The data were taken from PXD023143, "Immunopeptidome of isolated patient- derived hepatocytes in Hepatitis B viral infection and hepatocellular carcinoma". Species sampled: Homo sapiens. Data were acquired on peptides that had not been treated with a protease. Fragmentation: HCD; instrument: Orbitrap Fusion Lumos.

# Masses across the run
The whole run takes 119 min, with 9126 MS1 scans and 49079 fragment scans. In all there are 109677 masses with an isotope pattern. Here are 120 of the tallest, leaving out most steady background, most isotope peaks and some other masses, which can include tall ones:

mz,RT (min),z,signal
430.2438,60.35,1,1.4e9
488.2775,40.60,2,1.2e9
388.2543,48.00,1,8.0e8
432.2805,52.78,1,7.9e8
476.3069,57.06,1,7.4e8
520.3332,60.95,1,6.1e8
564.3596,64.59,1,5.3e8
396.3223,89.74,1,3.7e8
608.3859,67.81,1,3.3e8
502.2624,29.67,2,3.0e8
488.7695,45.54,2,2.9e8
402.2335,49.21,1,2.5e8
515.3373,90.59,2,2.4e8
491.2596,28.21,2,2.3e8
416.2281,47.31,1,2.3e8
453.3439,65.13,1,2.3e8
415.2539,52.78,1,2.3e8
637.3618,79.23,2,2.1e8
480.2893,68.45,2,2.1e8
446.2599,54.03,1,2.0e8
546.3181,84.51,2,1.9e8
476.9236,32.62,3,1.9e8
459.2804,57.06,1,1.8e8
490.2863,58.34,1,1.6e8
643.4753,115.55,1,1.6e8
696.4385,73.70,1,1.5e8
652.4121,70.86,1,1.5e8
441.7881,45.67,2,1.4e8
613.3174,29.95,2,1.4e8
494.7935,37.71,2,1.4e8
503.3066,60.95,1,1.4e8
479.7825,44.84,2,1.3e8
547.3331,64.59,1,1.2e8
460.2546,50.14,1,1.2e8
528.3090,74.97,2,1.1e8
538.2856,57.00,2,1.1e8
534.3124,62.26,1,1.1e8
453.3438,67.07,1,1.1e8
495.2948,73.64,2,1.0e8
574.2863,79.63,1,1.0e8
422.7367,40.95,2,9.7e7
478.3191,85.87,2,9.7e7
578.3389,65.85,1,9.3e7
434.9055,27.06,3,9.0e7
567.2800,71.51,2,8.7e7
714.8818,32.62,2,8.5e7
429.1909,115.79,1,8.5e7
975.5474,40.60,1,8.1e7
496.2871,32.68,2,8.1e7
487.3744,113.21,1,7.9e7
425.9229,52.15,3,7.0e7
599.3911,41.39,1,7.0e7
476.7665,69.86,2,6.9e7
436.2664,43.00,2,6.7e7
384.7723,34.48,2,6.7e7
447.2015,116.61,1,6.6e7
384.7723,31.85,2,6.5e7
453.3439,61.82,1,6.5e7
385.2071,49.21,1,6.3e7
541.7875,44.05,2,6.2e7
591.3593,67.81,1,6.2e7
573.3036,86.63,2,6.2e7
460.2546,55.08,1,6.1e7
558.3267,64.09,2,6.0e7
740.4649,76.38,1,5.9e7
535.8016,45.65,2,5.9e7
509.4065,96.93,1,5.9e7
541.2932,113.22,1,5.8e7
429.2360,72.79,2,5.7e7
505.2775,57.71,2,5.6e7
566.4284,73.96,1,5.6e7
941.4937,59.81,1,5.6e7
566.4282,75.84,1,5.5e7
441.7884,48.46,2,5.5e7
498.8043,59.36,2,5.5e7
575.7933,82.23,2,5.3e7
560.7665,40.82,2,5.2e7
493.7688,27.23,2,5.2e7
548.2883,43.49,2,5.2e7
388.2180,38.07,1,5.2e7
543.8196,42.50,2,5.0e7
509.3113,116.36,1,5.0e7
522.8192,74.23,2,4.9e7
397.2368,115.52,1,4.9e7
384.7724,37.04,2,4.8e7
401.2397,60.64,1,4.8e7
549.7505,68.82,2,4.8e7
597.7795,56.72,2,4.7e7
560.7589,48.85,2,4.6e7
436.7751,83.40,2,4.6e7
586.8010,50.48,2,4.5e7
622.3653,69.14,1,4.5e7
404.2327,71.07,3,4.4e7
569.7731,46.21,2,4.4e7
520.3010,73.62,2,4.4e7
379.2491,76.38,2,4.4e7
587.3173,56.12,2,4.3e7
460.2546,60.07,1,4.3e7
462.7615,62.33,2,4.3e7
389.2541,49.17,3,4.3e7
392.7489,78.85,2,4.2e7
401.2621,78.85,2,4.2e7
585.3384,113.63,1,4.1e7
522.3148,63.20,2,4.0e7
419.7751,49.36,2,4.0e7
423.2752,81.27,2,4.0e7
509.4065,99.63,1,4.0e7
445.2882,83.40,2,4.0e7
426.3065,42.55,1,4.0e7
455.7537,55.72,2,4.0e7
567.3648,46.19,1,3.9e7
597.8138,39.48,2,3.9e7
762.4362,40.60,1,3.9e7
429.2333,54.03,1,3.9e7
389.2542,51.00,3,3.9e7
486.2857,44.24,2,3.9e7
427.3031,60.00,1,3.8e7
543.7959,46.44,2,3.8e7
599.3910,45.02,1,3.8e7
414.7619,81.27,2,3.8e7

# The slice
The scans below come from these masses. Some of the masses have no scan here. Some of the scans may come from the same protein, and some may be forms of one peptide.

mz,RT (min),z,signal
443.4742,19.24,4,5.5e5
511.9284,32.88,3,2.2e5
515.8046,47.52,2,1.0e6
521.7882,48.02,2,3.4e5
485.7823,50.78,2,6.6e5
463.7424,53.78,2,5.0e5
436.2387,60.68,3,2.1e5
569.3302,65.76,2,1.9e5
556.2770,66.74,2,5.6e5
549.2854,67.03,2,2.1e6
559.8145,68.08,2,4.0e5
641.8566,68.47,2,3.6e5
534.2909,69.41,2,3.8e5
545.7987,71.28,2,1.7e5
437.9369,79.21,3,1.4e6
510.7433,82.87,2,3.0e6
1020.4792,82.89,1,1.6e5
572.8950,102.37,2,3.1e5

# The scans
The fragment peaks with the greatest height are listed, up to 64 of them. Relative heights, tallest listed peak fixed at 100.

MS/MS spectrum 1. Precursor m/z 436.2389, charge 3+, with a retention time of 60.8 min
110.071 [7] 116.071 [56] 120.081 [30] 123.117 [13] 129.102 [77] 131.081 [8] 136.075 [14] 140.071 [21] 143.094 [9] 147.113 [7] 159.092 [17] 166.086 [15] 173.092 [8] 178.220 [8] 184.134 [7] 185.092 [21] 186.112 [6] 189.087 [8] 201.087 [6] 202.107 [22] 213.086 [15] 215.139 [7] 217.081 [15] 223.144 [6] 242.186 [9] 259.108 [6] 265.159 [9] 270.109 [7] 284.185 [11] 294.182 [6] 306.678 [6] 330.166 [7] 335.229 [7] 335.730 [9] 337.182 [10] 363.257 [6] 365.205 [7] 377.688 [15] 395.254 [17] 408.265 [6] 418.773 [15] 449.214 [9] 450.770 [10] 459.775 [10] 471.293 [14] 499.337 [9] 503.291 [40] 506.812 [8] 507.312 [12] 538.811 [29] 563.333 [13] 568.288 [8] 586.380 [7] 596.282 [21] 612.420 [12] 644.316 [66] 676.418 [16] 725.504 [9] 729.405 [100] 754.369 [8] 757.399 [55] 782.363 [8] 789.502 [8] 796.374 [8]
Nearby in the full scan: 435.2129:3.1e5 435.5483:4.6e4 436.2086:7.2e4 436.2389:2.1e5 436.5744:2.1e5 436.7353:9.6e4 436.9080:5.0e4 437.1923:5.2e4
Candidates, best first:
- ETASELLM[Oxidation]RLK (99%)
Fragment annotation:
129.102: y1-H2O
503.291: y8^2
538.811: y9^2
395.254: y6^2
676.418: y5
213.086: b2-H2O
471.293: y8-CH4SO^2
563.333: y4
612.420: y5-CH4SO
450.770: y7-H2O^2
459.775: y7^2
242.186: y2-H2O
499.337: y4-CH4SO
725.504: y6-CH4SO
789.502: y6
506.812: y9-CH4SO^2
147.113: y1
363.257: y6-CH4SO^2

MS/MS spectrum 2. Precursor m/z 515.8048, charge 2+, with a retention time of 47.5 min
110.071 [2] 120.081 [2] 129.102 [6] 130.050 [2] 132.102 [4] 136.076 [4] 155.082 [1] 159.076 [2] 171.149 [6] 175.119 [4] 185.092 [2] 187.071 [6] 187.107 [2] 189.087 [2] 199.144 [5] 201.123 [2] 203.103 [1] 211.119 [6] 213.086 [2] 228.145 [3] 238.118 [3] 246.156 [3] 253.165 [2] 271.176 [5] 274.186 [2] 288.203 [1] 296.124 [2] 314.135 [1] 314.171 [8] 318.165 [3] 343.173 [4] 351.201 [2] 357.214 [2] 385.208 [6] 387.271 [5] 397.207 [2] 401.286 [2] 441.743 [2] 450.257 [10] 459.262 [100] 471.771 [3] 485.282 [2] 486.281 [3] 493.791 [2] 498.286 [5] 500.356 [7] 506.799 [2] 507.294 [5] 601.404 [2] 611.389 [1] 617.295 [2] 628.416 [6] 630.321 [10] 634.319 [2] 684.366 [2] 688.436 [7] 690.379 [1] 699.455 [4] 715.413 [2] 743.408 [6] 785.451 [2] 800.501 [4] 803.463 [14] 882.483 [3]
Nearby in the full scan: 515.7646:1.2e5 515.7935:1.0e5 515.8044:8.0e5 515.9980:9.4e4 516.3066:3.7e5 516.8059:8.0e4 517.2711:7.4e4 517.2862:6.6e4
Candidates, best first:
- ARDSTVLRL (99%)
Fragment annotation:
803.463: y7
450.257: b8^2
630.321: b6
500.356: y4
688.436: y6
211.119: b2-NH3
743.408: b7
507.294: precursor-NH3^2
271.176: y2-NH3
343.173: b3
132.102: y1
471.771: y8-NH3^2
882.483: b8-NH3
228.145: b2
601.404: y5
715.413: a7
785.451: y7-H2O
506.799: precursor-H2O^2
401.286: y3
441.743: b8-NH3^2
288.203: y2
Probably co-isolated: ETTAQILVR [z=2] - y1 175.119, y2 274.186, y3 387.271, y5 628.416, y6 699.455, y7 800.501

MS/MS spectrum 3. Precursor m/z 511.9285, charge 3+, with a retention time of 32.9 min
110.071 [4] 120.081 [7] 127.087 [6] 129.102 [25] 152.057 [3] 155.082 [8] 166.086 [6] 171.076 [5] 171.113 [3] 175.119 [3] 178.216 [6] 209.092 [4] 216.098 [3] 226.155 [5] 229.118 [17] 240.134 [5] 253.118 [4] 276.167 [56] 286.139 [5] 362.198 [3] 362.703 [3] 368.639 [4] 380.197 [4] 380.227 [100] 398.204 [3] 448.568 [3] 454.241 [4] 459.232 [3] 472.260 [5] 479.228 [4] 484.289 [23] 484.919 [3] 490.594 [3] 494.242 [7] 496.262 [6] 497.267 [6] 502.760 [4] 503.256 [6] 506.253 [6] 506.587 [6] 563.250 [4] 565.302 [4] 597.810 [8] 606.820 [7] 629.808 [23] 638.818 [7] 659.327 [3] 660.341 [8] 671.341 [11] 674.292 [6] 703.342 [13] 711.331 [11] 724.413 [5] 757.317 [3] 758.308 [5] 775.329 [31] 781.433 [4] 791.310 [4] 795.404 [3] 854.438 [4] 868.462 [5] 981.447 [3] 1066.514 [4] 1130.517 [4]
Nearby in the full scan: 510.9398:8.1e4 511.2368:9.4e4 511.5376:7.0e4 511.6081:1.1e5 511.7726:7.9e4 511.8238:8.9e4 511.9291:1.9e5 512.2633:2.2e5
Candidates, best first:
- KEM[Oxidation]GTPDVRIDTR (99%)
Fragment annotation:
380.227: y6^2
276.167: y2
775.329: b7
484.289: int. DVRI
629.808: b11^2
229.118: int. ID
703.342: y12^2
711.331: b7-CH4SO
671.341: y12-CH4SO^2
606.820: y11-CH4SO^2
638.818: y11^2
506.587: precursor-NH3^3 isotope
506.253: precursor-NH3^3
758.308: b7-NH3
240.134: b2-H2O
563.250: b5
565.302: y10^2
490.594: precursor-CH4SO^3
175.119: y1
398.204: b4-CH4SO
757.317: b7-H2O

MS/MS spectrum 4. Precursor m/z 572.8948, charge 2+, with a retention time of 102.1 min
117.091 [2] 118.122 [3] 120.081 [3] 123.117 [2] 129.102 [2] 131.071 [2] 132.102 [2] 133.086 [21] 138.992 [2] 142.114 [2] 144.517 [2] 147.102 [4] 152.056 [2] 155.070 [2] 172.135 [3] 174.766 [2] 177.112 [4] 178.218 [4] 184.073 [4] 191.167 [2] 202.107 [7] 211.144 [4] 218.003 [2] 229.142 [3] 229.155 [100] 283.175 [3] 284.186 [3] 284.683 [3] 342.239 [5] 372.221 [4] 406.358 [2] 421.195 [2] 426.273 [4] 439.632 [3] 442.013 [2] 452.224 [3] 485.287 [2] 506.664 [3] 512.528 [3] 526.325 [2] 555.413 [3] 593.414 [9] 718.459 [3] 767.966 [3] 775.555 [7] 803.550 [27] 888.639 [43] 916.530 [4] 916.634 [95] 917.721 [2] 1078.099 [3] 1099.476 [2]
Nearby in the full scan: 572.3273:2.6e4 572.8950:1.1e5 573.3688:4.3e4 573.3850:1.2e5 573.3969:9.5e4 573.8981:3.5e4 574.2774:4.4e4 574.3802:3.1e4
Candidates, best first:
- RPLLLPLLPL (90%)
Fragment annotation:
229.155: y2
916.634: b8
888.639: a8
803.550: b7
593.414: b5
775.555: a7
342.239: y3
211.144: y2-H2O
132.102: y1

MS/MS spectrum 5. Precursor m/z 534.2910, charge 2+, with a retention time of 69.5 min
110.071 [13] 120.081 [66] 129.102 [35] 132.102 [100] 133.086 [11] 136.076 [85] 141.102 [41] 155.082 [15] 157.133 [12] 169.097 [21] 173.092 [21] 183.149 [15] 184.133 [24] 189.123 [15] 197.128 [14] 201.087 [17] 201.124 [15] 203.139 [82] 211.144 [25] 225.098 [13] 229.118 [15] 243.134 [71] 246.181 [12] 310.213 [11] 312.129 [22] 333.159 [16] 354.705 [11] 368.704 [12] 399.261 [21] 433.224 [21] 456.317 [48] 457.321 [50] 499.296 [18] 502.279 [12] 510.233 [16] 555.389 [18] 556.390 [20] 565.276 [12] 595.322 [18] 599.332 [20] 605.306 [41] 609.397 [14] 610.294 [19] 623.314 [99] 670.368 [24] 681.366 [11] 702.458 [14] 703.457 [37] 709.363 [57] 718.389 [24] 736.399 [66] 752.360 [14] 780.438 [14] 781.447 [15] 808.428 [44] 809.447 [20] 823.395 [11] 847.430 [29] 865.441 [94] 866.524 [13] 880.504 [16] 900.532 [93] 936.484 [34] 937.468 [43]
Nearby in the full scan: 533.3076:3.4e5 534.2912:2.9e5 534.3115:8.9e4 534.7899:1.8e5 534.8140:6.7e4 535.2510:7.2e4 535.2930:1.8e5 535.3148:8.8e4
Candidates, best first:
- SHSPTILEAL (95%)
Fragment annotation:
132.102: y1
623.314: b6
865.441: b8
203.139: y2
736.399: b7
605.306: b6-H2O
936.484: b9
847.430: b8-H2O
718.389: b7-H2O
312.129: b3
433.224: b8^2
595.322: a6
510.233: b5
110.071: imm(H)
225.098: b2
368.704: b7^2

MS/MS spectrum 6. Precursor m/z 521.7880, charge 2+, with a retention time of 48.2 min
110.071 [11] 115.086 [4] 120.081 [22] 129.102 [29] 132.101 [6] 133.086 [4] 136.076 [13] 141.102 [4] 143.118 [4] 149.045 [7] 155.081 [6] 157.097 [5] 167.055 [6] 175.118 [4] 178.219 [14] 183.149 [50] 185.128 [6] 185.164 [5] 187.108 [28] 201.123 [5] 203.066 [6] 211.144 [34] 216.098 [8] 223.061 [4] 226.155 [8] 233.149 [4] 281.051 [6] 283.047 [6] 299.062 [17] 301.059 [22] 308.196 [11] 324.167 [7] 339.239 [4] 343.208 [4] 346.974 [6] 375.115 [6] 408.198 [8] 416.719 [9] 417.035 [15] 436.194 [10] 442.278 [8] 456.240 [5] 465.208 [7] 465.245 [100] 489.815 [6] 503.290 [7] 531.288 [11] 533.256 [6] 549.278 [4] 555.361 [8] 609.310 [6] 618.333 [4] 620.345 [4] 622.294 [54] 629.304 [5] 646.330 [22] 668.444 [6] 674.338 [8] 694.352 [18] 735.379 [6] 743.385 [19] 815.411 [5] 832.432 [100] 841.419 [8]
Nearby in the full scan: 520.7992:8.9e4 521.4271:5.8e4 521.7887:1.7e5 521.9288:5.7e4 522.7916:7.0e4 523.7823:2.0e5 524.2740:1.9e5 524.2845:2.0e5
Candidates, best first:
- LPPLPSNHPA (95%)
Fragment annotation:
465.245: y9^2
832.432: y8
622.294: y6
183.149: a2
211.144: b2
187.108: y2
646.330: int. PLPSNH
308.196: b3
110.071: imm(H)
436.194: int. PSNH
416.719: y8^2
324.167: y3
735.379: y7
815.411: y8-NH3
456.240: y9-H2O^2

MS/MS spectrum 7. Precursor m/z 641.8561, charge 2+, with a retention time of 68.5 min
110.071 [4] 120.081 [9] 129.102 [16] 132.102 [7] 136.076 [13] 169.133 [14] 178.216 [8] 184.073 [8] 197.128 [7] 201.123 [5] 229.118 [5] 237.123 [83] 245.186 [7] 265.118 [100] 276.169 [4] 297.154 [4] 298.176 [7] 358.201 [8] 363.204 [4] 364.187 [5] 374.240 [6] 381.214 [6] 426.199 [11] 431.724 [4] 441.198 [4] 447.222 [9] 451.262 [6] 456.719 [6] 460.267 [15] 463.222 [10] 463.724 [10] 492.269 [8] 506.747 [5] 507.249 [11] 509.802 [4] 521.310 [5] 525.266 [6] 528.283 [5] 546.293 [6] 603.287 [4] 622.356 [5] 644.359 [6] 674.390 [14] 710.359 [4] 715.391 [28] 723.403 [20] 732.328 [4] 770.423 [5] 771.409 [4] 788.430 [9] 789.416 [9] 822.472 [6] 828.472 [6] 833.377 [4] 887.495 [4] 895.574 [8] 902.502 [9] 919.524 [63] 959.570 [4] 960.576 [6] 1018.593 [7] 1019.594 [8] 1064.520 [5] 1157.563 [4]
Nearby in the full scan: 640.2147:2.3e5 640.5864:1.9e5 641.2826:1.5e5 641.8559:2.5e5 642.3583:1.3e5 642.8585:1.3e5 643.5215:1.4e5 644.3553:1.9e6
Candidates, best first:
- TYVPVTTFKNL (99%)
Fragment annotation:
265.118: b2
237.123: a2
919.524: y8
723.403: y6
460.267: y8^2
169.133: int. VP-CO
674.390: int. PVTTFK
136.076: imm(Y)
902.502: y8-NH3
120.081: imm(F)
1019.594: y9 isotope
1018.593: y9
132.102: y1
197.128: int. VP
298.176: int. PVT
546.293: int. PVTTF
451.262: y8-H2O^2
374.240: y3
822.472: y7
364.187: b3
521.310: y4
622.356: y5
201.123: int. VT
229.118: y2-NH3
509.802: y9^2
276.169: int. FK

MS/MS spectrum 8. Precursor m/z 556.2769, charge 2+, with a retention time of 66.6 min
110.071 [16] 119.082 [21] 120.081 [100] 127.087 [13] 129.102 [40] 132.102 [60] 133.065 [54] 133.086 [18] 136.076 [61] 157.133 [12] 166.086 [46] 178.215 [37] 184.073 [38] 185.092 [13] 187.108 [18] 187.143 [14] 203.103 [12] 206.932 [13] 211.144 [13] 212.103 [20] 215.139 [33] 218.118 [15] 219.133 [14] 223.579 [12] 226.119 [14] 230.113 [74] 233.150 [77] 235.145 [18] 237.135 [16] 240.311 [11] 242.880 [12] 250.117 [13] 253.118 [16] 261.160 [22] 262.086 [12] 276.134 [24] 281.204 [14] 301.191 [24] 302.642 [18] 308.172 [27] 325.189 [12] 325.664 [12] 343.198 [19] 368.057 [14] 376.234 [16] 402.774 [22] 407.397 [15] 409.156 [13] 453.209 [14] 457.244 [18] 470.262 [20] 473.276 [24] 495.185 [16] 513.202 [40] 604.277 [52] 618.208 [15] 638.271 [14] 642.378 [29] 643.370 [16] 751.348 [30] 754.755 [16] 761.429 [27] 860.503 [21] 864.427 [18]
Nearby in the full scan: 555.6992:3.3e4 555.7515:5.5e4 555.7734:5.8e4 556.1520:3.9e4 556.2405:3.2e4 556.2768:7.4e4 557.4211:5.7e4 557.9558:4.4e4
Candidates, best first:
- TQLNM[Oxidation]FQTL (99%)
Fragment annotation:
120.081: imm(F)
233.150: y2
230.113: b2
132.102: y1
604.277: b5
215.139: y2-H2O
751.348: b6
212.103: b2-H2O
343.198: b3
864.427: y7-H2O
457.244: b4
409.156: int. NM[Oxidation]F
325.189: b3-H2O

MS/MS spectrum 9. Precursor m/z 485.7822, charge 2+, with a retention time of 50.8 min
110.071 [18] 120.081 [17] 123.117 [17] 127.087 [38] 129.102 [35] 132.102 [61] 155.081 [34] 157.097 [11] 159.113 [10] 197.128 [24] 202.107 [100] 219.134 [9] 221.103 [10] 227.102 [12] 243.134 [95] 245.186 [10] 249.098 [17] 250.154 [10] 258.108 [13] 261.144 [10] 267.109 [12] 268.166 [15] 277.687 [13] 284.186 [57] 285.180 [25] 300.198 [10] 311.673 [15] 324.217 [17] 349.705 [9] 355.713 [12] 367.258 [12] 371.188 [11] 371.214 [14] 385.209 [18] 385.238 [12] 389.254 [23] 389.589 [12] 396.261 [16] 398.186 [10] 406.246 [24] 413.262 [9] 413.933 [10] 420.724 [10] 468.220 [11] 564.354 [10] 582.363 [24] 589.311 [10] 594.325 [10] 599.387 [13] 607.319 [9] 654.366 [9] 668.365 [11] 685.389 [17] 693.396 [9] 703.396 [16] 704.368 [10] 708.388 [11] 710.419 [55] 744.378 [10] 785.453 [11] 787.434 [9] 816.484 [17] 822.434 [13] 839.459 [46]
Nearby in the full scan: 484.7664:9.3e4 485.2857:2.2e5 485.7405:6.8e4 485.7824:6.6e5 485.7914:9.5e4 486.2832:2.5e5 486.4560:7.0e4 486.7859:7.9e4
Candidates, best first:
- GPLKSVQEL (99%)
Fragment annotation:
243.134: y2-H2O
132.102: y1
710.419: b7
839.459: b8
127.087: a2
155.081: b2
582.363: b6
816.484: y7
685.389: y6-H2O
396.261: b4
703.396: y6
268.166: b3
822.434: b8-NH3
258.108: int. QE
355.713: b7^2
564.354: b6-H2O
261.144: y2
250.154: b3-H2O
693.396: b7-NH3

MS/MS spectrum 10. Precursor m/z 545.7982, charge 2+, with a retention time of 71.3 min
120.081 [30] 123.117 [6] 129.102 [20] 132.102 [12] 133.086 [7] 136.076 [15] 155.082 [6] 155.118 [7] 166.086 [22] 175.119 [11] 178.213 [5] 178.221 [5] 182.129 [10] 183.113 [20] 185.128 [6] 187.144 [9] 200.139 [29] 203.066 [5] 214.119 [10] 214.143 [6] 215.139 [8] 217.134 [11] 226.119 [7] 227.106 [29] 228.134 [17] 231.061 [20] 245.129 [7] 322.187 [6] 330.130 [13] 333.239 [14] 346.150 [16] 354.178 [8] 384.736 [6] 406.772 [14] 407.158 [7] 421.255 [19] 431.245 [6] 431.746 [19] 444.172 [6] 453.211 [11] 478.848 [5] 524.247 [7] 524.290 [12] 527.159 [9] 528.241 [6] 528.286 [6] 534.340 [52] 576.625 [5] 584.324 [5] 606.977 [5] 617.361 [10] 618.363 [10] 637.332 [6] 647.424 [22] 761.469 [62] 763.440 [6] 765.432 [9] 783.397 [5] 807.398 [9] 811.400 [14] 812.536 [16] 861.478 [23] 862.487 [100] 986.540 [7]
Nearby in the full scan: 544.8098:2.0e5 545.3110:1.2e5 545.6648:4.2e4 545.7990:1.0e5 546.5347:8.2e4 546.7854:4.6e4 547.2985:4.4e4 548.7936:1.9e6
Candidates, best first:
- DDVNIIVFR (99%)
Fragment annotation:
761.469: y6
534.340: y4
120.081: imm(F)
647.424: y5
231.061: b2
421.255: y3
330.130: b3
175.119: y1
444.172: b4
322.187: y2
203.066: a2

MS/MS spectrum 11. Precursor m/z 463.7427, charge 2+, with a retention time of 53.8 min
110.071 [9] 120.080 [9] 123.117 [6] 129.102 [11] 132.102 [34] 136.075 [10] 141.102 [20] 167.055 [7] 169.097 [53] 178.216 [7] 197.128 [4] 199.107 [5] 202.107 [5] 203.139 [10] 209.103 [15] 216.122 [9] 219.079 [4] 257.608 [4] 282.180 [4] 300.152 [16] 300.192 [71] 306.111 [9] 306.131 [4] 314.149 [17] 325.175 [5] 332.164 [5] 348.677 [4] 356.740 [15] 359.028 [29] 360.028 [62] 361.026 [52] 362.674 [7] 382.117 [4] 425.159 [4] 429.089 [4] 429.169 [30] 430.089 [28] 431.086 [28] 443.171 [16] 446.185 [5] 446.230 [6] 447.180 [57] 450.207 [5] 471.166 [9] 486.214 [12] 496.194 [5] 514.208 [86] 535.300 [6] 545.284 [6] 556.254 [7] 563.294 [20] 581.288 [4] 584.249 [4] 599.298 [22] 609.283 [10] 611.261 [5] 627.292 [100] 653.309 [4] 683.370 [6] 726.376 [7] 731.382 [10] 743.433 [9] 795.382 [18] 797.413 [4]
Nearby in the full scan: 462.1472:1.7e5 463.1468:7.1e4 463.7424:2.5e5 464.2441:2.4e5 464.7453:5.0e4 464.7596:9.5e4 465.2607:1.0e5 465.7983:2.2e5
Candidates, best first:
- AHSM[Oxidation]ALPAL (99%)
Fragment annotation:
627.292: b6
514.208: b5
300.192: y3
132.102: y1
599.298: a6
563.294: b6-CH4SO
795.382: b8
314.149: b6^2
443.171: b4
209.103: b2
486.214: a5
203.139: y2
731.382: b8-CH4SO
609.283: b6-H2O
306.111: int. SM[Oxidation]A
110.071: imm(H)
362.674: b7^2
450.207: b5-CH4SO
332.164: int. M[Oxidation]AL
496.194: b5-H2O
282.180: y3-H2O
257.608: b5^2
425.159: b4-H2O

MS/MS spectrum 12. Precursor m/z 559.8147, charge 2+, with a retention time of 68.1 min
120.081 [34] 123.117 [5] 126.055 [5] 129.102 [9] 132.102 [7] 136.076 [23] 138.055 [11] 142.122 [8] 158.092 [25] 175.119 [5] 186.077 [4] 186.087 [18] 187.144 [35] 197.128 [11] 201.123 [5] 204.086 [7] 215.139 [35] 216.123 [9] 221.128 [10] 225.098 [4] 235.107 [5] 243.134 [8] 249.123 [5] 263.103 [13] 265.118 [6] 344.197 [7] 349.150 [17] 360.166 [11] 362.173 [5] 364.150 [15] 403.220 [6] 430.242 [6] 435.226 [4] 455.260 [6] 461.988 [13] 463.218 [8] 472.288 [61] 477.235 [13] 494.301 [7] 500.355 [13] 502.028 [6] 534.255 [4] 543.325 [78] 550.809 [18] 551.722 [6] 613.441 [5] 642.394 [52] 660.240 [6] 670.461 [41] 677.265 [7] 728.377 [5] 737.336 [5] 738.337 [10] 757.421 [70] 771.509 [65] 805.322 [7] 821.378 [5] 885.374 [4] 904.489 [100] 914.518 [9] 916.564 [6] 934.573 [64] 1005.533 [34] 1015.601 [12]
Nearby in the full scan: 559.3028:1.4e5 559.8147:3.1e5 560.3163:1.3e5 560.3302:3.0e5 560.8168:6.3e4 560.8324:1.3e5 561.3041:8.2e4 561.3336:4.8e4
Candidates, best first:
- ITFDVAPSRL (99%)
Fragment annotation:
904.489: y8
543.325: y5
757.421: y7
472.288: y4
642.394: y6
187.144: a2
215.139: b2
120.081: imm(F)
1005.533: y9
550.809: precursor-H2O^2
364.150: int. TFD
263.103: int. FD
477.235: b4
197.128: b2-H2O
221.128: int. TF-CO
463.218: int. TFDV
132.102: y1
344.197: b3-H2O
455.260: y4-NH3
362.173: int. FDV
235.107: int. FD-CO
249.123: int. TF
Probably co-isolated: NAYTGIVLLR [z=2] - y1 175.119, b2 186.087, b3 349.150, y4 500.355, y5 613.441, y6 670.461, y7 771.509, y8 934.573

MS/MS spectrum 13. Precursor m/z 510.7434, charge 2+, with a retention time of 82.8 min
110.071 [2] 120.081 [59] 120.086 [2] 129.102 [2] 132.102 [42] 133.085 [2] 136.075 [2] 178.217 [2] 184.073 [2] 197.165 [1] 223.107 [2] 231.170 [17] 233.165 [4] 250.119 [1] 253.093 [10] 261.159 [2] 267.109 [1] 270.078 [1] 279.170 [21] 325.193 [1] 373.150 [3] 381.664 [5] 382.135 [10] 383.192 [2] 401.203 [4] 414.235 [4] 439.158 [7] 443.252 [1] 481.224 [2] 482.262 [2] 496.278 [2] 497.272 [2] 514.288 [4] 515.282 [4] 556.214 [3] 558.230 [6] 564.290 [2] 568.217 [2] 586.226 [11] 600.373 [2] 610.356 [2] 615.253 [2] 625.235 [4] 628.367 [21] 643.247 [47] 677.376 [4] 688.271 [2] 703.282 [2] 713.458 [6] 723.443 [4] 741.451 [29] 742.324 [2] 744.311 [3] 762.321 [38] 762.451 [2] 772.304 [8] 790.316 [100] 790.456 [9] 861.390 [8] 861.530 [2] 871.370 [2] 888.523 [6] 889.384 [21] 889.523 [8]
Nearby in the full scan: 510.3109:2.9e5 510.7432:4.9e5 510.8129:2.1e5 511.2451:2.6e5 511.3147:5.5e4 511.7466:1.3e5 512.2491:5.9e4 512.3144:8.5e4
Candidates, best first:
- DHEGFGFVL (99%)
Fragment annotation:
790.316: b7
120.081: imm(F)
643.247: b6
132.102: y1
762.321: a7
889.384: b8
231.170: y2
586.226: b5
382.135: b3
253.093: b2
772.304: b7-H2O
861.390: a8
439.158: b4
558.230: a5
625.235: b6-H2O
615.253: a6
871.370: b8-H2O
568.217: b5-H2O
110.071: imm(H)
267.109: int. HE

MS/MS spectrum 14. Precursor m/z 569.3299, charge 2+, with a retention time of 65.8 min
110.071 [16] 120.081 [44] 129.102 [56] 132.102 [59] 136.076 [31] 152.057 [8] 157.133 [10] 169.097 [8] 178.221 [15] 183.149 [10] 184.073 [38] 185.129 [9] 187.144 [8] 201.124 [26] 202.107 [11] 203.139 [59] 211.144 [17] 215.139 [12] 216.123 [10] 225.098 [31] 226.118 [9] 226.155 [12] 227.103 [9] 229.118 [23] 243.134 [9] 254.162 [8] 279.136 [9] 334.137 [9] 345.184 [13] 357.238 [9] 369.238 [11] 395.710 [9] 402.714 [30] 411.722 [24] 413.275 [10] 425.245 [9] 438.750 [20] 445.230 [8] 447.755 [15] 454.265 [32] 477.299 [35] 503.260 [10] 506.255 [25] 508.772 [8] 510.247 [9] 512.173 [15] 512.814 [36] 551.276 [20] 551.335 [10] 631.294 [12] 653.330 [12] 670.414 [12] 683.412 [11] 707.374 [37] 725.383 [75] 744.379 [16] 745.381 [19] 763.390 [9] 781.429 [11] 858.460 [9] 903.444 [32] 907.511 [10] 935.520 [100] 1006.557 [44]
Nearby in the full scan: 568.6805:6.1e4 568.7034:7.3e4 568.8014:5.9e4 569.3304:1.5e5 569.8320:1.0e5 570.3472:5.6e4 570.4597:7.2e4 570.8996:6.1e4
Candidates, best first:
- KPLDPSSPLAL (99%)
Fragment annotation:
935.520: b9
725.383: b7
203.139: y2
132.102: y1
1006.557: b10
707.374: b7-H2O
454.265: b4
402.714: b8-H2O^2
411.722: b8^2
226.155: b2
413.275: y4
185.129: y2-H2O

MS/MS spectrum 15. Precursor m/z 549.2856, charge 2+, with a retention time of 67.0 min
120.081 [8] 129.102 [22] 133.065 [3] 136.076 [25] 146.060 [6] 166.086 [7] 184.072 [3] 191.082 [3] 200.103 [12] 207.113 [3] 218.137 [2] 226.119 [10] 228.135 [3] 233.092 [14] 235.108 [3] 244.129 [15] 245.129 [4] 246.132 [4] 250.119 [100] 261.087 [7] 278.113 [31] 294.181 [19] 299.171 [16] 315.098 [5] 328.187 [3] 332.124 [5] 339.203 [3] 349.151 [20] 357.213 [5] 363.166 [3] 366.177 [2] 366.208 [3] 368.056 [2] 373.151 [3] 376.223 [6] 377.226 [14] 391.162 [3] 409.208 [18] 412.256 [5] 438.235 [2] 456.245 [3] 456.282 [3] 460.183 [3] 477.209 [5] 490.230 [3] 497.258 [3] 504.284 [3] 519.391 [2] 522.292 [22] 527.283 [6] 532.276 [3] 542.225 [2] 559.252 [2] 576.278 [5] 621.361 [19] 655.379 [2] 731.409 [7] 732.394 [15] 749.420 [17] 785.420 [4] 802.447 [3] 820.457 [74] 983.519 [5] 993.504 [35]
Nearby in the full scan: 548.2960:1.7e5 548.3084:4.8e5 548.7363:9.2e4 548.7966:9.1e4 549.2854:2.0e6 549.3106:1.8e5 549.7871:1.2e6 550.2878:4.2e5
Candidates, best first:
- NYAQVLDKF (99%)
Fragment annotation:
250.119: a2
820.457: y7
278.113: b2
136.076: imm(Y)
522.292: y4
349.151: b3
621.361: y5
294.181: y2
409.208: y3
749.420: y6
299.171: int. AQV
732.394: y6-NH3
244.129: int. DK
200.103: int. AQ
120.081: imm(F)
731.409: y6-H2O
166.086: y1
261.087: b2-NH3
332.124: b3-NH3
357.213: int. LDK
477.209: b4
576.278: b5
412.256: int. AQVL
983.519: y8
366.208: y6-H2O^2
363.166: int. YAQ
504.284: y4-H2O
802.447: y7-H2O
235.108: int. YA
207.113: int. YA-CO
456.282: int. VLDK
228.135: int. QV
460.183: b4-NH3
456.245: int. QVLD
328.187: int. VLD
559.252: b5-NH3

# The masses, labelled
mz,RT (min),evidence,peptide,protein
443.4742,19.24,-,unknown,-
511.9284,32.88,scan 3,KEM[Oxidation]GTPDVRIDTR,RPL31
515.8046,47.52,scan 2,ARDSTVLRL,PNPLA6
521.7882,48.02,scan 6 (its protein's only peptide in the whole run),LPPLPSNHPA,TOM1L1 (rests on one peptide)
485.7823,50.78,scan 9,GPLKSVQEL,NOMO2 (or a close relative)
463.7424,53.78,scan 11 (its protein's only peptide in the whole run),AHSM[Oxidation]ALPAL,CSF2RB (rests on one peptide)
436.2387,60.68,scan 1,ETASELLM[Oxidation]RLK,SPTBN1
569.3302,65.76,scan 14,KPLDPSSPLAL,SHANK3
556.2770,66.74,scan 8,TQLNM[Oxidation]FQTL,RPN2
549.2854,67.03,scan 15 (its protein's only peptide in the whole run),NYAQVLDKF,ASAP1 (rests on one peptide)
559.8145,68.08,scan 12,ITFDVAPSRL,NOMO2 (or a close relative)
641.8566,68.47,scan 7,TYVPVTTFKNL,RPL31
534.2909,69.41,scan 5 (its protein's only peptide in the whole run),SHSPTILEAL,MYCBP2 (rests on one peptide)
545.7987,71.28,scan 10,DDVNIIVFR,NOMO2 (or a close relative)
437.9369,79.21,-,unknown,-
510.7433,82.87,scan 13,DHEGFGFVL,SHANK3
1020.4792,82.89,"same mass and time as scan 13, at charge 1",DHEGFGFVL,SHANK3
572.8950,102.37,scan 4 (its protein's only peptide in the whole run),RPLLLPLLPL,PILRA (rests on one peptide)

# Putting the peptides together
- Scans 3 and 7: 2 peptides of Large ribosomal subunit protein eL31 (RPL31, P62899). These scans cover residues 55-67 and 107-117 of its 125 residues.
- Scans 9, 10 and 12: 3 peptides of BOS complex subunit NOMO2 (NOMO2, Q5JPE7). These scans cover residues 300-309, 697-705 and 1044-1052 of its 1267 residues. Each could also come from a close relative.
- Scans 13 and 14: 2 peptides of SH3 and multiple ankyrin repeat domains protein 3 (SHANK3, Q9BYB0). These scans cover residues 653-661 and 1175-1185 of its 1806 residues.